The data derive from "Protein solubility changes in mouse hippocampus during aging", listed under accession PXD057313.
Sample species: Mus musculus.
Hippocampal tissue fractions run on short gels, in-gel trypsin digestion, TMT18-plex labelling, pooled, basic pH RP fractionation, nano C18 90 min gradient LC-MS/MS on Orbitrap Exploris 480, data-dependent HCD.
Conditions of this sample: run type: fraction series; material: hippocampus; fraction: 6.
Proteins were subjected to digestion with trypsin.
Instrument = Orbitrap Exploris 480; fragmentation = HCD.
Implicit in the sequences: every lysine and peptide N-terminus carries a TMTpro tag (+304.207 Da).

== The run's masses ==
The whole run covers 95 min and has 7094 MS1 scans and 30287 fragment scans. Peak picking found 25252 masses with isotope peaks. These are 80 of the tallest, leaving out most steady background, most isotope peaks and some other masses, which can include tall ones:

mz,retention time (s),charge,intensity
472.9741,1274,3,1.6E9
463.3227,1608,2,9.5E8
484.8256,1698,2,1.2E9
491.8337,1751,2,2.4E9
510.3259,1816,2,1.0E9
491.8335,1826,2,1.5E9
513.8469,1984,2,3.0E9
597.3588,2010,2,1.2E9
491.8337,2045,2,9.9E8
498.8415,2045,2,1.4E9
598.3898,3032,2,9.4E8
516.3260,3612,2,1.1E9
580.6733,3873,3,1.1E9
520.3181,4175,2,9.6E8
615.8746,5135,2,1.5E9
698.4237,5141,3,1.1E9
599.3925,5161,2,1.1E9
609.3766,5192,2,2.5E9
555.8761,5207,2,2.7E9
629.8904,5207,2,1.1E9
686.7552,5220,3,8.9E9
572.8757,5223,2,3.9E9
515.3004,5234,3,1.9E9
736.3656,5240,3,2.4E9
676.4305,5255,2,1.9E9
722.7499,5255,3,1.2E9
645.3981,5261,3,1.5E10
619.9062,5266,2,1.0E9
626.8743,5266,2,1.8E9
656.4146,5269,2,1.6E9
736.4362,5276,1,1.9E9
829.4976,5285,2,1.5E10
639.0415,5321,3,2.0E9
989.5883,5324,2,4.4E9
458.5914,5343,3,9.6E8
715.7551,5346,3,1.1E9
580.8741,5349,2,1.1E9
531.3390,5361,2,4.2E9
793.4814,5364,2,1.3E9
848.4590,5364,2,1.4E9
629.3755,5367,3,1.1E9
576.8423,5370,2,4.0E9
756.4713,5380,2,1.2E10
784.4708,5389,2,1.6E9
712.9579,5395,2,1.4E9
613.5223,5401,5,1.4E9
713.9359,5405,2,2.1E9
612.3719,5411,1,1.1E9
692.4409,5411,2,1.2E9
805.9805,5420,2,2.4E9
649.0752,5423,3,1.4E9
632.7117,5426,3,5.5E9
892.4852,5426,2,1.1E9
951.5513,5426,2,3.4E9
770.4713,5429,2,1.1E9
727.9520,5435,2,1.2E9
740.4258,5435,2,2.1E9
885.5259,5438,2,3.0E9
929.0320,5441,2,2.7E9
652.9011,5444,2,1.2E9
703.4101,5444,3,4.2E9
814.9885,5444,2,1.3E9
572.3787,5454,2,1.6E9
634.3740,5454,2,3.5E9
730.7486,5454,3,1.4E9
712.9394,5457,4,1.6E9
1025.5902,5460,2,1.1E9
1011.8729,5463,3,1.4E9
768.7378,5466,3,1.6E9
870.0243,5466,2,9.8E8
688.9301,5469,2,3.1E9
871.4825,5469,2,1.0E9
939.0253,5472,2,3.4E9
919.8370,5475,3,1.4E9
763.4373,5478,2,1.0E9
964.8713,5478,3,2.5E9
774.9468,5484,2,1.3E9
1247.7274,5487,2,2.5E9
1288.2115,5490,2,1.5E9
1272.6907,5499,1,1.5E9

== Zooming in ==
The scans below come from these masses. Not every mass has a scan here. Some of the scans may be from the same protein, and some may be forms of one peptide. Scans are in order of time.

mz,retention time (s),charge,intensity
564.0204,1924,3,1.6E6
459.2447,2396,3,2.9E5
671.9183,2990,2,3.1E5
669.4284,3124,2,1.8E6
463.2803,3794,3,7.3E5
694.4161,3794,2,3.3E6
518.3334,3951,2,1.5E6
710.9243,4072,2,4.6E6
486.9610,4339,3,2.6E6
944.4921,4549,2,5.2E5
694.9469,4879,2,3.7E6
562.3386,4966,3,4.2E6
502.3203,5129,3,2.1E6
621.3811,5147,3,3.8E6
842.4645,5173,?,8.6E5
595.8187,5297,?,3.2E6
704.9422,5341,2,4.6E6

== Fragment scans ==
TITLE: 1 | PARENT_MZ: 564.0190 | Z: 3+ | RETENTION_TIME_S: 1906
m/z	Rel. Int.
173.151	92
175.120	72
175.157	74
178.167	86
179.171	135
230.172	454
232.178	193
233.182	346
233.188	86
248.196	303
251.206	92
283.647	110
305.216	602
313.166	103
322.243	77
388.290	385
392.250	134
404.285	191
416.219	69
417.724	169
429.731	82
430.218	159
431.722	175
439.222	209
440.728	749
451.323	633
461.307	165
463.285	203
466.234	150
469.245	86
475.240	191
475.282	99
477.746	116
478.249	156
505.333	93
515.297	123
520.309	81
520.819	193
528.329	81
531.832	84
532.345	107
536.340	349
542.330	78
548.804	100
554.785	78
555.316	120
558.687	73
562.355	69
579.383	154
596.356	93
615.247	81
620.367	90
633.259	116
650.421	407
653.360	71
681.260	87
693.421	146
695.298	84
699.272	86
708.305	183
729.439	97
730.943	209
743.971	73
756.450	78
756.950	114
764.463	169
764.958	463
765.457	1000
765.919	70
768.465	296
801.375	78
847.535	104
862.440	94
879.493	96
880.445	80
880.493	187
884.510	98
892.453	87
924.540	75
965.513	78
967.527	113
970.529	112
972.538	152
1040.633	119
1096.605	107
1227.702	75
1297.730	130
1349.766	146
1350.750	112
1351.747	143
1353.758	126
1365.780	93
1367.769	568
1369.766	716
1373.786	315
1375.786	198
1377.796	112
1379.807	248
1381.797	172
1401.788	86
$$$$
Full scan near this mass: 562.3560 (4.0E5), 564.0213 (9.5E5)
Fragment ions: y1 +K = 451.32; y2 +Q = 579.38; y3 +A = 650.42; b1 +S = 392.25; b4 +KTD = 1040.63; b4(2+) = 520.82; b6(2+) +AQ = 620.37; y2-NH3 = 562.36; tag ion = 305.22
Sequences that fit: {"SKTDAQK": 0.95}
Source protein: Matrin-3 (Matr3, Q8K310)

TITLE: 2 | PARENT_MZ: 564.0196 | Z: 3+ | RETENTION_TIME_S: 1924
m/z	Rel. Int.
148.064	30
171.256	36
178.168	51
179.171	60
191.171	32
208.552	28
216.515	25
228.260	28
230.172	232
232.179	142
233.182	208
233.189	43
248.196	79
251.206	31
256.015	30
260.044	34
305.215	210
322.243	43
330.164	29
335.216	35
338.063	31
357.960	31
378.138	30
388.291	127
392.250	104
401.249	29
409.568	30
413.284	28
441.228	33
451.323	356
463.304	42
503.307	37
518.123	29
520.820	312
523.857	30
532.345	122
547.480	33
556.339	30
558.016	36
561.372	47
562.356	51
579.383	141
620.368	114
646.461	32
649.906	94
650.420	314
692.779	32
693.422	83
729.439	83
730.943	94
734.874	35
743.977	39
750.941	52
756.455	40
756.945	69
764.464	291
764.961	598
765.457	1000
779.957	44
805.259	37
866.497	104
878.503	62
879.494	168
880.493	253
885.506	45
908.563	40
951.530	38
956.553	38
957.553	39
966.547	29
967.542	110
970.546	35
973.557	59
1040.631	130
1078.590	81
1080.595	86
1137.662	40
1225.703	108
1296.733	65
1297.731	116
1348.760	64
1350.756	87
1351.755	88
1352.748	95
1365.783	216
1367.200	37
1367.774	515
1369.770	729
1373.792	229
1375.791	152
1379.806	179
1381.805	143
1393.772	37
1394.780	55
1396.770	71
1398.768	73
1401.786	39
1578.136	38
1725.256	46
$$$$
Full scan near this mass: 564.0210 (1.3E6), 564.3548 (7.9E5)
Same precursor as scan 1 and at about the same time. Recurring here: that scan's b1, b4, b4(2+), b6(2+), y1, y2 and y3.
Fragment ions: y1 +K = 451.32; y2 +Q = 579.38; y3 +A = 650.42; y5 +TD = 866.50; y6(2+) +K = 649.91; b1 +S = 392.25; b3(2+) +KT = 463.30; b4 +D = 1040.63; b4(2+) = 520.82; b5(2+) +A = 556.34; b6(2+) +Q = 620.37; y2-H2O = 561.37; y2-NH3 = 562.36; prec-H2O(3+) = 558.02; tag ion = 305.22
Sequences that fit: {"SKTDAQK": 0.99}
Source protein: Matrin-3 (Matr3, Q8K310)

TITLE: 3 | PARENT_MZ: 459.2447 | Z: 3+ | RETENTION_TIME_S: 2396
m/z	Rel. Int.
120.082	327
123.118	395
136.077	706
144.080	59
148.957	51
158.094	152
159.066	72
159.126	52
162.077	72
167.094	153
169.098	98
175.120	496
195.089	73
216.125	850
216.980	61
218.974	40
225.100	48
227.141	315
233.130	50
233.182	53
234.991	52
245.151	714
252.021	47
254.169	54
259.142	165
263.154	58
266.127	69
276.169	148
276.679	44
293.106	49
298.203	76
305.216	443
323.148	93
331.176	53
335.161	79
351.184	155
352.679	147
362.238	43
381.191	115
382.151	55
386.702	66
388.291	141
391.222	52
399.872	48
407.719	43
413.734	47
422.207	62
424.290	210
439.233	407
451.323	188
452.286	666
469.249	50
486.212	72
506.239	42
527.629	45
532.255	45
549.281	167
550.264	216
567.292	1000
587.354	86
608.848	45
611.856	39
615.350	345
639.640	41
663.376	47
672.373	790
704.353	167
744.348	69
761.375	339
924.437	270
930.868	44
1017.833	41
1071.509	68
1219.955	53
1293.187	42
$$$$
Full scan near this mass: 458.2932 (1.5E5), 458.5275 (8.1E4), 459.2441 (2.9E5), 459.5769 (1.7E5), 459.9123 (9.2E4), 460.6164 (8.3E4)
Fragment ions: y1 +R = 175.12; y2 +T = 276.17; y3 +Y = 439.23; y4 +Q = 567.29; y5 +H = 704.35; y5(2+) = 352.68; y6 +G = 761.38; y6(2+) = 381.19; y7 +Y = 924.44; b1 +F = 452.29; b2 +Y = 615.35; b3 +G = 672.37; b5(2+) +HQ = 469.25; y1-NH3 = 158.09; y2-NH3 = 259.14; y3-NH3 = 422.21; y4-H2O = 549.28; y4-NH3 = 550.26; y6-NH3 = 744.35; a1 = 424.29; a2 = 587.35; int GH-CO = 167.09; int GH = 195.09; int HQ = 266.13; int GHQ = 323.15; int YGHQ = 486.21; Imm-F = 120.08; Imm-Y = 136.08; tag ion = 305.22
Sequences that fit: {"FYGHQYTR": 0.99}
Source protein: 1-phosphatidylinositol 3-phosphate 5-kinase (Pikfyve, Q9Z1T6)

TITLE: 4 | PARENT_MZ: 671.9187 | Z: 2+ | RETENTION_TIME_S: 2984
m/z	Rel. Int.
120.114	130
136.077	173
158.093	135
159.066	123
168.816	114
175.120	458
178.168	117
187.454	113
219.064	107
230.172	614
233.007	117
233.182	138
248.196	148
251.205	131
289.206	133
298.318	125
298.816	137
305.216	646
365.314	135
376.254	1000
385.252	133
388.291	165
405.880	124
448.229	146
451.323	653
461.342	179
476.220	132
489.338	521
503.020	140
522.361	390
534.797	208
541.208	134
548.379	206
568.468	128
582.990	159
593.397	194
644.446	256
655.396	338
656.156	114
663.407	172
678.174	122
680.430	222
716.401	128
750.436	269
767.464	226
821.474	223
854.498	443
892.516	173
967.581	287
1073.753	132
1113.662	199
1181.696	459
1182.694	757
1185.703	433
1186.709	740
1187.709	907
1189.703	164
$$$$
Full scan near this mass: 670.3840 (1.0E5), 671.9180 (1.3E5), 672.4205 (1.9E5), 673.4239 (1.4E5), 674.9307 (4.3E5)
Fragment ions: y1 +K = 451.32; y2 +A = 522.36; y3 +A = 593.40; y4 +S = 680.43; y5 +S = 767.46; y6 +S = 854.50; y7 +I = 967.58; b1 +A = 376.25; b2 +I = 489.34; b4 +SS = 663.41; b5 +S = 750.44; b6 +A = 821.47; b7 +A = 892.52; a2 = 461.34; a3 = 548.38; tag ion = 305.22
Sequences that fit: {"AISSSAAK": 0.99}
Source protein: Glutamyl-tRNA(Gln) amidotransferase subunit B, mitochondrial (Gatb, Q99JT1)

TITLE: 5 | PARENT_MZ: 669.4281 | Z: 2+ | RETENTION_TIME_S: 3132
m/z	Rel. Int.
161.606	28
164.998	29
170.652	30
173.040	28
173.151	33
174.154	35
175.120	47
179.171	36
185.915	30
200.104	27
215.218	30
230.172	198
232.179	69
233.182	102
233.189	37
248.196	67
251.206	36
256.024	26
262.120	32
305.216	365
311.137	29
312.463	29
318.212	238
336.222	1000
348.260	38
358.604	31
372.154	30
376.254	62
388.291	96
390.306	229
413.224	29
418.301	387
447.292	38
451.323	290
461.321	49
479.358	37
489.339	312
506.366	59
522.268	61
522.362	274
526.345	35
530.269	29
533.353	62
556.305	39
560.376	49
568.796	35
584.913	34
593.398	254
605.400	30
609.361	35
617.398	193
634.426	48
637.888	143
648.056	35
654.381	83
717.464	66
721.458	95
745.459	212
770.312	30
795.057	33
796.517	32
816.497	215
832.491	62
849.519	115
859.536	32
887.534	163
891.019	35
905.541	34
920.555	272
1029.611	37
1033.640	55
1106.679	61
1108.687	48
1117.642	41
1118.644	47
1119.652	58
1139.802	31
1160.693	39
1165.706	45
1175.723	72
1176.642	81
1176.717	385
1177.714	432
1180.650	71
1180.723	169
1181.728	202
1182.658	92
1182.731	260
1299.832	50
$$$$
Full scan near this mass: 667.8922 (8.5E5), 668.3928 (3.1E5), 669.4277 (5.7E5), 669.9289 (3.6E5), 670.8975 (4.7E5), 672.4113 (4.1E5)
Fragment ions: y1 +K = 451.32; y2 +A = 522.36; y3 +A = 593.40; y4 +Q = 721.46; y5 +Q = 849.52; y6 +A = 920.56; b1 +I = 418.30; b2 +A = 489.34; b3 +Q = 617.40; b4 +Q = 745.46; b5 +A = 816.50; b6 +A = 887.53; y5-NH3 = 832.49; a1 = 390.31; a4 = 717.46; a6 = 859.54; tag ion = 305.22
Sequences that fit: {"IAQQAAK": 0.65, "LAQQAAK": 0.35}
Source protein: DNA repair protein RAD50 (Rad50, P70388) (or a close relative)

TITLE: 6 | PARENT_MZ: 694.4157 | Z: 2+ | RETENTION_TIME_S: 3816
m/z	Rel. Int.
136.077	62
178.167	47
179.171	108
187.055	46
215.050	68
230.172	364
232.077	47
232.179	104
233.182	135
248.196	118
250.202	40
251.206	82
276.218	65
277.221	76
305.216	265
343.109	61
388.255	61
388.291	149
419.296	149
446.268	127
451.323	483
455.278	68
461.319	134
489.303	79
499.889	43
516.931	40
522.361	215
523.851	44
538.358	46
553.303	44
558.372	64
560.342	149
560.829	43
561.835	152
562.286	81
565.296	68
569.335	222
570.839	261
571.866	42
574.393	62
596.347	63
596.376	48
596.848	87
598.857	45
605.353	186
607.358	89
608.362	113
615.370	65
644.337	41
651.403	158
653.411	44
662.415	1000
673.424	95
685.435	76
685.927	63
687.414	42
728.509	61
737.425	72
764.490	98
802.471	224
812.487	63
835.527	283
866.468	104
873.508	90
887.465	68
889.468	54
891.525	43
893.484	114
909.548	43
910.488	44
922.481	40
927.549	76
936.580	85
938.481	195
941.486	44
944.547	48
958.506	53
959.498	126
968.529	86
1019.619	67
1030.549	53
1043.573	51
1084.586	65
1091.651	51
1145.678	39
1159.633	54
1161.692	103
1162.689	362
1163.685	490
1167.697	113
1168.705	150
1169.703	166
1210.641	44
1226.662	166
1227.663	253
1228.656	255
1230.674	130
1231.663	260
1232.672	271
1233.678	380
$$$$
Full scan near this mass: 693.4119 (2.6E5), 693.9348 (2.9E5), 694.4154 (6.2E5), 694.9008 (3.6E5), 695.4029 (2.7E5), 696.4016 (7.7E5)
Fragment ions: y1 +K = 451.32; y2 +A = 522.36; y3 +E = 651.40; y4 +L = 764.49; y5 +A = 835.53; y6 +T = 936.58; b2 +M[Oxidation]T = 553.30; b4 +AL = 737.43; b5 +E = 866.47; b2-CH4SO = 489.30; b3-CH4SO = 560.34; b4-CH4SO = 673.42; b5-CH4SO = 802.47; b6-CH4SO = 873.51; a3 = 596.35; prec-CH4SO(2+) = 662.42; tag ion = 305.22
Sequences that fit: {"M[Oxidation]TALEAK": 0.90}
Source protein: Lupus La protein homolog (Ssb, P32067)

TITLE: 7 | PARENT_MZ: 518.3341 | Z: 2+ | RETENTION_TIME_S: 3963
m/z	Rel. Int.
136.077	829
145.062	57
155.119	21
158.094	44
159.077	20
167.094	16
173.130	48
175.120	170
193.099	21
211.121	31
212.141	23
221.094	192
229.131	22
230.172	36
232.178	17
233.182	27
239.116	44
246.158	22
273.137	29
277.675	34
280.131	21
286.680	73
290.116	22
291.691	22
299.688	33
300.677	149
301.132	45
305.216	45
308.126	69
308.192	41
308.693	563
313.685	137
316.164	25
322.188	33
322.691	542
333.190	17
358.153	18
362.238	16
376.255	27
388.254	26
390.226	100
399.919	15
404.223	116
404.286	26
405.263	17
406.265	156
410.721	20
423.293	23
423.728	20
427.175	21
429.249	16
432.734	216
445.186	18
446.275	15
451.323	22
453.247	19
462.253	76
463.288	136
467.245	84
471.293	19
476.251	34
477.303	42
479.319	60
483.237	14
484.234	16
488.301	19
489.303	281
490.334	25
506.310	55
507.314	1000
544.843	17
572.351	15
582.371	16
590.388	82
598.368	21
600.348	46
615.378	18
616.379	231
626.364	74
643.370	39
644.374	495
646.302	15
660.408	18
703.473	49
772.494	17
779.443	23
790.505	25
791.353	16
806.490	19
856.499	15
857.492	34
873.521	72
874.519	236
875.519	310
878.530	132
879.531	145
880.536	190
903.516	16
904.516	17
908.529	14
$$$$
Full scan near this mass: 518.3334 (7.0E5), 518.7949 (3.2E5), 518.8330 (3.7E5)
Fragment ions: y1 +R = 175.12; y2 +A = 246.16; y3 +S = 333.19; y4 +L = 446.28; y6 +TL = 660.41; b1 +A = 376.26; b2 +T = 477.30; b3 +L = 590.39; b4 +L = 703.47; b5 +S = 790.51; y1-NH3 = 158.09; y2-NH3 = 229.13; y3-NH3 = 316.16; y4-NH3 = 429.25; b5-H2O = 772.49; tag ion = 305.22
Sequences that fit: {"ATLLSAR": 0.90}
Source protein: E3 ubiquitin-protein ligase UBR5 (Ubr5, Q80TP3)

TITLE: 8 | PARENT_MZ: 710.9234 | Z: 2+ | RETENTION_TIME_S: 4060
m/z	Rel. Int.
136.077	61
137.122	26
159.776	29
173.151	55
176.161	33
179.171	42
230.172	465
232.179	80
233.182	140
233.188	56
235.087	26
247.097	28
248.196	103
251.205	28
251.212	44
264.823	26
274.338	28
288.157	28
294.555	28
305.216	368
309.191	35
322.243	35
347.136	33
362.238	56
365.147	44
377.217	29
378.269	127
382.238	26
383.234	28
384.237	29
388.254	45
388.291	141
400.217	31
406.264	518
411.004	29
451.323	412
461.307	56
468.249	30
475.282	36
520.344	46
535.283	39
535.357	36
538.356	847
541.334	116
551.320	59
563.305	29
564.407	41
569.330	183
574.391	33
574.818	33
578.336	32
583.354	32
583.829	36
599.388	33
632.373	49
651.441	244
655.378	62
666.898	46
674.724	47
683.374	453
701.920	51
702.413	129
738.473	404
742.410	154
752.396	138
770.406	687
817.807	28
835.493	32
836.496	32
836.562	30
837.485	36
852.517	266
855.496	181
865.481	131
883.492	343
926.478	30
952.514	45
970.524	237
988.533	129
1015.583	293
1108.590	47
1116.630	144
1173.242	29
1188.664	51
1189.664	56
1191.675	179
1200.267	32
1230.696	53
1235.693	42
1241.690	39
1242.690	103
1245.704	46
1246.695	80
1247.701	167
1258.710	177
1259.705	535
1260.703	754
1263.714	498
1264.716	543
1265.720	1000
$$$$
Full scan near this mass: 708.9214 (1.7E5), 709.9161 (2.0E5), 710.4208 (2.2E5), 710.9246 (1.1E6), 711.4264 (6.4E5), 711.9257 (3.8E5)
Fragment ions: y1 +K = 451.32; y2 +S = 538.36; y3 +I = 651.44; y4 +S = 738.47; y5 +N = 852.52; y6 +Y = 1015.58; b1 +T = 406.26; b2 +Y = 569.33; b3 +N = 683.37; b4 +S = 770.41; b5 +I = 883.49; b6 +S = 970.52; y2-H2O = 520.34; y5-NH3 = 835.49; b2-H2O = 551.32; b4-H2O = 752.40; b5-H2O = 865.48; b6-H2O = 952.51; a1 = 378.27; a2 = 541.33; a3 = 655.38; a4 = 742.41; a5 = 855.50; prec-H2O(2+) = 701.92; prec-NH3(2+) = 702.41; int SIS = 288.16; int YNS-H2O = 347.14; int YNS = 365.15; Imm-Y = 136.08; tag ion = 305.22; y5-NH3 13C = 836.50
Sequences that fit: {"TYNSISK": 0.99}
Source protein: Gamma-aminobutyric acid receptor subunit alpha-5 (Gabra5, Q8BHJ7)

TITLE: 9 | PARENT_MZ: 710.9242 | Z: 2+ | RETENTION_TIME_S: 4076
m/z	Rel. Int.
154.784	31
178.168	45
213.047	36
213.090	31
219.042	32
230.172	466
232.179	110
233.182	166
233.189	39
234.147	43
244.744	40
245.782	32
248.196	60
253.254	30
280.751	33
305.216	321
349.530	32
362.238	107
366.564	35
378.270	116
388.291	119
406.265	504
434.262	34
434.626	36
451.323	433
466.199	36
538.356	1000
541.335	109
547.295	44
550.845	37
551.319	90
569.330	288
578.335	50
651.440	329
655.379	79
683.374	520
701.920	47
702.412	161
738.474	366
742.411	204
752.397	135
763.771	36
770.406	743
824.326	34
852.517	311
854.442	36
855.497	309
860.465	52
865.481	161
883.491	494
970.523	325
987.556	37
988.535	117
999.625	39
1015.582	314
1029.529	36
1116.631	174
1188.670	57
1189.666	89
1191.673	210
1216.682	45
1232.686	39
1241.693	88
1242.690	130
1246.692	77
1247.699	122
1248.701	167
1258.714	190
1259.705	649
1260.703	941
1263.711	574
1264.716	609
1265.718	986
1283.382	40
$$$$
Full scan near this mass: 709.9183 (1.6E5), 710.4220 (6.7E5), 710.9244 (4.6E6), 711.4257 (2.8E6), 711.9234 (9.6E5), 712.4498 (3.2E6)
The same precursor as scan 8 and at about the same time. Recurring here: scan 8's b5, b6, y1, y2, y3, y4, y5 and y6.
Fragment ions: y1 +K = 451.32; y2 +S = 538.36; y3 +I = 651.44; y4 +S = 738.47; y5 +N = 852.52; y6 +Y = 1015.58; b1 +T = 406.27; b2 +Y = 569.33; b3 +N = 683.37; b4 +S = 770.41; b5 +I = 883.49; b6 +S = 970.52; b2-H2O = 551.32; b4-H2O = 752.40; b5-H2O = 865.48; a1 = 378.27; a2 = 541.34; a3 = 655.38; a4 = 742.41; a5 = 855.50; prec-H2O(2+) = 701.92; prec-NH3(2+) = 702.41; tag ion = 305.22
Sequences that fit: {"TYNSISK": 0.99}
Source protein: Gamma-aminobutyric acid receptor subunit alpha-5 (Gabra5, Q8BHJ7)

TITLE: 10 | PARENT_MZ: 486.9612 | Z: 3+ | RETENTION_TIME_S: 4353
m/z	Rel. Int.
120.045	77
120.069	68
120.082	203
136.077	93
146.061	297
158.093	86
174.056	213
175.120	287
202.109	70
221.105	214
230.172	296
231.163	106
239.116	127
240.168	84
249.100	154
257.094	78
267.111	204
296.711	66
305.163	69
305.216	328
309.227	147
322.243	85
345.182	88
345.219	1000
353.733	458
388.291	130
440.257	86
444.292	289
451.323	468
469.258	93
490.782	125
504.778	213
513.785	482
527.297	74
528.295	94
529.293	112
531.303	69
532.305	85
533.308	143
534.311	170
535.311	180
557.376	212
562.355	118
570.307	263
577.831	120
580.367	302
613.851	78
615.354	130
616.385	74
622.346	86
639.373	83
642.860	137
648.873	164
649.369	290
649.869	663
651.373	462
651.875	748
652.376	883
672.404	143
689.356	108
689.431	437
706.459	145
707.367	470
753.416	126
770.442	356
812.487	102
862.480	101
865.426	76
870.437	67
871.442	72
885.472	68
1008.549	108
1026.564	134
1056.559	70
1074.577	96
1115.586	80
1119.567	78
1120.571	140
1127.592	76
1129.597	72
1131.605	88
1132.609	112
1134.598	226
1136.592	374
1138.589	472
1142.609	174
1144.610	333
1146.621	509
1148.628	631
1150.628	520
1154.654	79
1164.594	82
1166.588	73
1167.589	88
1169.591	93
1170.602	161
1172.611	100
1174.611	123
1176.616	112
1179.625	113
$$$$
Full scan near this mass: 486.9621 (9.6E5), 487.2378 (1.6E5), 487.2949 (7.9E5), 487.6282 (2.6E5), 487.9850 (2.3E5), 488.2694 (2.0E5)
Fragment ions: y1 +K = 451.32; y2 +E = 580.37; y5 +SAM[Oxidation] = 885.47; b1(2+) +R = 231.16; b5(2+) = 440.26; b6 +E = 1008.55; b6(2+) = 504.78; y2-H2O = 562.36; y6-H2O(2+) = 490.78; b2-NH3 = 557.38; b5-NH3 = 862.48; tag ion = 305.22
Sequences that fit: {"RLSAM[Oxidation]EK": 0.90}
Source protein: Myelin protein P0 (Mpz, P27573)

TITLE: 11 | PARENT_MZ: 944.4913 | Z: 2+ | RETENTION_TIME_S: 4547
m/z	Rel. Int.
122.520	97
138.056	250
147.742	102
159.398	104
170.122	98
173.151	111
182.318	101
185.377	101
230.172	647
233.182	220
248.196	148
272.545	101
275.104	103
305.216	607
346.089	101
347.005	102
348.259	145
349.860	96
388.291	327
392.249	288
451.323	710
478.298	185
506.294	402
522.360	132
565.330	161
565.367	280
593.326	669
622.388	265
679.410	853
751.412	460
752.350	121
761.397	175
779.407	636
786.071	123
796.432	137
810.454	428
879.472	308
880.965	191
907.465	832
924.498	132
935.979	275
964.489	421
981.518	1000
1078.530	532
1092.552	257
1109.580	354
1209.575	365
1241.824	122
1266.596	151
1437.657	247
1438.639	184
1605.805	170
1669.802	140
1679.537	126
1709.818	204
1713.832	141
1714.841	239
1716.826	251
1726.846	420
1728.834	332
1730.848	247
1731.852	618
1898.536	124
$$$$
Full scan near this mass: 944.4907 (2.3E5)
Fragment ions: y1 +K = 451.32; y2 +N = 565.37; y3 +G = 622.39; y4 +G = 679.41; y5 +M = 810.45; y6 +N = 924.50; y7 +G = 981.52; y8 +Q = 1109.58; b1 +S = 392.25; b2 +N = 506.29; b3 +S = 593.33; b4 +W = 779.41; b5 +Q = 907.47; b6 +G = 964.49; b7 +N = 1078.53; b8 +M = 1209.58; b9 +G = 1266.60; b11 +GN = 1437.66; y8-NH3 = 1092.55; b4-H2O = 761.40; a2 = 478.30; a3 = 565.33; a4 = 751.41; a5 = 879.47; prec-NH3(2+) = 935.98; tag ion = 305.22
Sequences that fit: {"SNSWQGNMGGNK": 0.99}
Source protein: Disintegrin and metalloproteinase domain-containing protein 22 (Adam22, Q9R1V6)

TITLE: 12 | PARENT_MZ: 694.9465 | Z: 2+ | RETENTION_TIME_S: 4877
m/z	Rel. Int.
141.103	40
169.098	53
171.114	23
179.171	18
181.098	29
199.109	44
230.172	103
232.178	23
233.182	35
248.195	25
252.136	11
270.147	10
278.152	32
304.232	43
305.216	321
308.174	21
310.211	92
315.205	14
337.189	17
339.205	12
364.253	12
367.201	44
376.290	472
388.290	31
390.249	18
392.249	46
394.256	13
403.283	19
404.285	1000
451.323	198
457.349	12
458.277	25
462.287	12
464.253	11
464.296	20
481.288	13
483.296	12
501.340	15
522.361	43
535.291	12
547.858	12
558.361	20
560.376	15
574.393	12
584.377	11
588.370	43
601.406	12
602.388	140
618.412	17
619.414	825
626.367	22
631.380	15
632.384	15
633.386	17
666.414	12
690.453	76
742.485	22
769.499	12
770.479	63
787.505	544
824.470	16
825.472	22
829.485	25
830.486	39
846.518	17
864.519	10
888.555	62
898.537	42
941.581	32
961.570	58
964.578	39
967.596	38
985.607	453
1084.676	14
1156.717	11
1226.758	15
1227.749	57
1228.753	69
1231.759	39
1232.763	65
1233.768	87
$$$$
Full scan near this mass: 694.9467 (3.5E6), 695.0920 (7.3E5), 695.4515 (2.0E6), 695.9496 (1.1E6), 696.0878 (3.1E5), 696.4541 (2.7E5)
Fragment ions: y1 +K = 451.32; y2 +A = 522.36; y3 +P = 619.41; y4 +A = 690.45; y5 +P = 787.51; y5(2+) = 394.26; y6 +T = 888.56; y7 +P = 985.61; b1 +V = 404.29; b2 +P = 501.34; b3 +T = 602.39; b5 +PA = 770.48; y3-H2O = 601.41; y7-H2O = 967.60; b3-H2O = 584.38; a1 = 376.29; a3 = 574.39; a5 = 742.49; int PA-CO = 141.10; int PA = 169.10; int PT-CO = 171.11; int PT-H2O = 181.10; int PT = 199.11; int TPA-H2O = 252.14; int TPA = 270.15; int PAPA = 337.19; int PTPA = 367.20; int PTPAP = 464.25; int PTPAPA = 535.29; tag ion = 305.22
Sequences that fit: {"VPTPAPAK": 0.99}
Source protein: Phospholipid phosphatase-related protein type 3 (Plppr3, Q7TPB0)

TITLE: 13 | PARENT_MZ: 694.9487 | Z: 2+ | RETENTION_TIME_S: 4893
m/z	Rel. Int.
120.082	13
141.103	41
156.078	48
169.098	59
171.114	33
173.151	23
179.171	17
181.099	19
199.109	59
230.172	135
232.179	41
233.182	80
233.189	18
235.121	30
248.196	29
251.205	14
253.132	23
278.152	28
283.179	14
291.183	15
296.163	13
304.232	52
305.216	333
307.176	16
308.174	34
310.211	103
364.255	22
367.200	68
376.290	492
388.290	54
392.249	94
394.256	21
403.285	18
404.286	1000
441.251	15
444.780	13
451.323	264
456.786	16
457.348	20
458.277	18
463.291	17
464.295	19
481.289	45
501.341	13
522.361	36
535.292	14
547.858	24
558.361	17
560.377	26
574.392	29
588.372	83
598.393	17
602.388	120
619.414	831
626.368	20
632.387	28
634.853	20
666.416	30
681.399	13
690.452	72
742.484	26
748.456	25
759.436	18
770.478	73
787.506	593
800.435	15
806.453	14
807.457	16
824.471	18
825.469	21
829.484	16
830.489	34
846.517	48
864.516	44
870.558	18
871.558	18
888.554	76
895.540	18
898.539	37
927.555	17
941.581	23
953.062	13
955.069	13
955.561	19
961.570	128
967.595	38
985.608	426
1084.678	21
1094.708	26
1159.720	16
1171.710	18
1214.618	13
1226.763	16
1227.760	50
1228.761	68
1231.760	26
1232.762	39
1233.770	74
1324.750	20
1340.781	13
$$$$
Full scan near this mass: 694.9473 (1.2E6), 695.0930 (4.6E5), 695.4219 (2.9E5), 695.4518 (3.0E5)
Same precursor as scan 12 and at about the same time. Shared peaks include scan 12's y1, y2, y3, y4, y5, y5(2+), y6 and y7.
Fragment ions: y1 +K = 451.32; y2 +A = 522.36; y3 +P = 619.41; y4 +A = 690.45; y5 +P = 787.51; y5(2+) = 394.26; y6 +T = 888.55; y6(2+) = 444.78; y7 +P = 985.61; b1 +V = 404.29; b2 +P = 501.34; b3 +T = 602.39; b5 +PA = 770.48; y7-H2O = 967.60; a1 = 376.29; a3 = 574.39; a5 = 742.48; int PA-CO = 141.10; int PA = 169.10; int PT-CO = 171.11; int PT-H2O = 181.10; int PT = 199.11; int PTP-H2O = 278.15; int PTP = 296.16; int PTPA = 367.20; int PTPAPA = 535.29; tag ion = 305.22
Sequences that fit: {"VPTPAPAK": 0.99}
Source protein: Phospholipid phosphatase-related protein type 3 (Plppr3, Q7TPB0)

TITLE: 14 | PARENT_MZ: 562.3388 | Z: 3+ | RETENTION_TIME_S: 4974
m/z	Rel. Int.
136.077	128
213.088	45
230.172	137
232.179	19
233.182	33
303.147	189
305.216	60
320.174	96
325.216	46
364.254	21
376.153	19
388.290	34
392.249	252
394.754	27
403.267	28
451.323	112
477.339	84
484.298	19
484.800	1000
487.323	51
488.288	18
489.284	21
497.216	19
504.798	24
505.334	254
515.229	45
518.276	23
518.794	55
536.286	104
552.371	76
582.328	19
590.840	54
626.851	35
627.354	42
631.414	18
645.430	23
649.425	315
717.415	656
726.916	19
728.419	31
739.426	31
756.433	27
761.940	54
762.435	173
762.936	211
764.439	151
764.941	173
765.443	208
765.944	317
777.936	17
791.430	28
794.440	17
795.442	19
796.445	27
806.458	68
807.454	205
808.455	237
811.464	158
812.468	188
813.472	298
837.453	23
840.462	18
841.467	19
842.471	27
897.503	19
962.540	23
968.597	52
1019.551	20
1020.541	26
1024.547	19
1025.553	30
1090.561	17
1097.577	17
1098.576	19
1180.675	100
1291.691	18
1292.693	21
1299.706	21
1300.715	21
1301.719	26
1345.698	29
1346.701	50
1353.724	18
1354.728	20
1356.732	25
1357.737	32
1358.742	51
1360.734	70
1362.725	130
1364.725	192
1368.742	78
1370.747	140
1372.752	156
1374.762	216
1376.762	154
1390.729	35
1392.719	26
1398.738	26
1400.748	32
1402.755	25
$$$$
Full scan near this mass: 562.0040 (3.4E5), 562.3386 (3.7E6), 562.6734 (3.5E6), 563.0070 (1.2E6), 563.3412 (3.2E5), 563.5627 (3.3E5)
Fragment ions: y1 +K = 451.32; y2 +T = 552.37; y3 +P = 649.43; y3(2+) = 325.22; y4(2+) +R = 403.27; y5 +Y = 968.60; y5(2+) = 484.80; y7 +PD = 1180.68; y7(2+) = 590.84; b1 +S = 392.25; b2 +I = 505.33; b4 +PD = 717.42; b6(2+) +YR = 518.79; y3-H2O = 631.41; y4-NH3(2+) = 394.75; y7-NH3(2+) = 582.33; b2-H2O = 487.32; b6-NH3 = 1019.55; a1 = 364.25; a2 = 477.34; int PDY = 376.15; int YRPT = 518.28; Imm-Y = 136.08; tag ion = 305.22
Sequences that fit: {"SIPDYRPTK": 0.99}
Source protein: Polypeptide N-acetylgalactosaminyltransferase 17 (Galnt17, Q7TT15)

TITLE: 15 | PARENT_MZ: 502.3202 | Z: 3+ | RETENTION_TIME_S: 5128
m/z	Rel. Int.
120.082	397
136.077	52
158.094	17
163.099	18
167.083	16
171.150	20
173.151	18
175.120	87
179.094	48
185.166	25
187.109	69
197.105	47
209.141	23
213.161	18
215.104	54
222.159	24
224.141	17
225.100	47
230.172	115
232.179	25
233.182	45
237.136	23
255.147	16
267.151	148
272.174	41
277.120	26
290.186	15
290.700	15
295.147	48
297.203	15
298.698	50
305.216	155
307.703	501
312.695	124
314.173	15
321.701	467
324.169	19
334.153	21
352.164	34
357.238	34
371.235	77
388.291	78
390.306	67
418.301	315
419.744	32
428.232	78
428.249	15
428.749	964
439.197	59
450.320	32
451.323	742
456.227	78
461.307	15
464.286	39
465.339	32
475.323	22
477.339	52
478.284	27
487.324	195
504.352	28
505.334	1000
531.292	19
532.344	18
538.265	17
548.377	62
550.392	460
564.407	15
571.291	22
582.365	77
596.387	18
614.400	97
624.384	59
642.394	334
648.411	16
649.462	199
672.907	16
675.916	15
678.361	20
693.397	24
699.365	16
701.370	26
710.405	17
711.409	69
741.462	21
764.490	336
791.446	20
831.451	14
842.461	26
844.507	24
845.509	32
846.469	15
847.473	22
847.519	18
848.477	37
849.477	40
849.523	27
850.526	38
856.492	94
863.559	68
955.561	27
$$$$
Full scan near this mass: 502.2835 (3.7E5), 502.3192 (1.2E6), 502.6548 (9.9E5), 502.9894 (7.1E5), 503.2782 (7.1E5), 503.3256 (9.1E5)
Fragment ions: y1 +K = 451.32; y2 +V = 550.39; y3 +V = 649.46; y4 +D = 764.49; y5 +V = 863.56; b1 +L = 418.30; b2 +S = 505.33; b3 +H = 642.39; b3(2+) = 321.70; b4 +V = 741.46; b4(2+) = 371.24; b5 +D = 856.49; b5(2+) = 428.75; b6 +V = 955.56; b6(2+) = 478.28; b2-H2O = 487.32; b3-H2O = 624.38; b3-H2O(2+) = 312.70; b5-H2O(2+) = 419.74; a1 = 390.31; a2 = 477.34; a3 = 614.40; int VD-CO = 187.11; int SH-CO = 197.11; int HV-CO = 209.14; int VD = 215.10; int SH = 225.10; int HV = 237.14; int VDV = 314.17; int SHV = 324.17; int HVD = 352.16; int SHVD = 439.20; tag ion = 305.22
Sequences that fit: {"LSHVDVVK": 0.99}
Source protein: Sorting nexin-25 (Snx25, Q3ZT31)

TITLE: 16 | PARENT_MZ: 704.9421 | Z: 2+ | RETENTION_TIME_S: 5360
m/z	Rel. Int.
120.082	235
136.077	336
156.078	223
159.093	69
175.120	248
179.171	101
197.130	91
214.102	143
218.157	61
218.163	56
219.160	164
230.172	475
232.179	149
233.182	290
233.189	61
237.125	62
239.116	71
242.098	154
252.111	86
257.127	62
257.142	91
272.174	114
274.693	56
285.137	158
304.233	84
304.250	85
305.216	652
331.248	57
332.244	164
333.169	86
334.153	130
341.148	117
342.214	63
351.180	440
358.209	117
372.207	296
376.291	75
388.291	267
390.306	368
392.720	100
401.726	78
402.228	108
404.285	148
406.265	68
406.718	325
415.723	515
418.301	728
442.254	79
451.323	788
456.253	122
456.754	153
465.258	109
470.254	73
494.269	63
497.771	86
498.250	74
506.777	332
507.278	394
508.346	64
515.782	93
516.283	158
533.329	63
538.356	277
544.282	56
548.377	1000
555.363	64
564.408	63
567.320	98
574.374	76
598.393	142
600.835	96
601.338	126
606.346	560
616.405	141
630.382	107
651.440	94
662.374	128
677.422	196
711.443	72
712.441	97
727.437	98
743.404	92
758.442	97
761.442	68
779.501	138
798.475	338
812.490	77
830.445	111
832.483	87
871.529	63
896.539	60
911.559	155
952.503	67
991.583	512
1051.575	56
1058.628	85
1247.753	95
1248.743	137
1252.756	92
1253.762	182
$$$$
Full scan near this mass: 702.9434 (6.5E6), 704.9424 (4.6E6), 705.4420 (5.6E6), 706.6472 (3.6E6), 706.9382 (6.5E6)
Fragment ions: y1 +K = 451.32; y2 +S = 538.36; y3 +L = 651.44; y4 +Q = 779.50; y6 +PD = 991.58; b1 +L = 418.30; b3 +PD = 630.38; b4 +Q = 758.44; b5 +L = 871.53; a1 = 390.31; tag ion = 305.22
Sequences that fit: {"LPDQLSK": 0.90}
Source protein: Rap guanine nucleotide exchange factor 2 (Rapgef2, Q8CHG7)

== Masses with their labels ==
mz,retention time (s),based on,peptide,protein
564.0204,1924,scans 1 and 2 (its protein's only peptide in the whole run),SKTDAQK,Matr3 (rests on one peptide)
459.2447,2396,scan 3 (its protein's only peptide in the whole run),FYGHQYTR,Pikfyve (rests on one peptide)
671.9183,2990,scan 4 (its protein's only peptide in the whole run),AISSSAAK,Gatb (rests on one peptide)
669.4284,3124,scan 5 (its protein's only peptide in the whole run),IAQQAAK (I or L uncertain),Rad50 (or a close relative) (rests on one peptide)
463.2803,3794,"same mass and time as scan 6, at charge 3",M[Oxidation]TALEAK,Ssb
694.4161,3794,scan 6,M[Oxidation]TALEAK,Ssb
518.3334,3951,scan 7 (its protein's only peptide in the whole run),ATLLSAR,Ubr5 (rests on one peptide)
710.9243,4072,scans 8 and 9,TYNSISK,Gabra5
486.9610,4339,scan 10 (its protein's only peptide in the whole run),RLSAM[Oxidation]EK,Mpz (rests on one peptide)
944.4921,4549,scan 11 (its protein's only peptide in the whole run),SNSWQGNMGGNK,Adam22 (rests on one peptide)
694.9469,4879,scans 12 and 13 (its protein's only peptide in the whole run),VPTPAPAK,Plppr3 (rests on one peptide)
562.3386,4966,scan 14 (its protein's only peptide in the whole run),SIPDYRPTK,Galnt17 (rests on one peptide)
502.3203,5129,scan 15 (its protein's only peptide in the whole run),LSHVDVVK,Snx25 (rests on one peptide)
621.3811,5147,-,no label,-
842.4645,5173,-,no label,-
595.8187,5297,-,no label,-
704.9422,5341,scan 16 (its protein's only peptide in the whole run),LPDQLSK,Rapgef2 (rests on one peptide)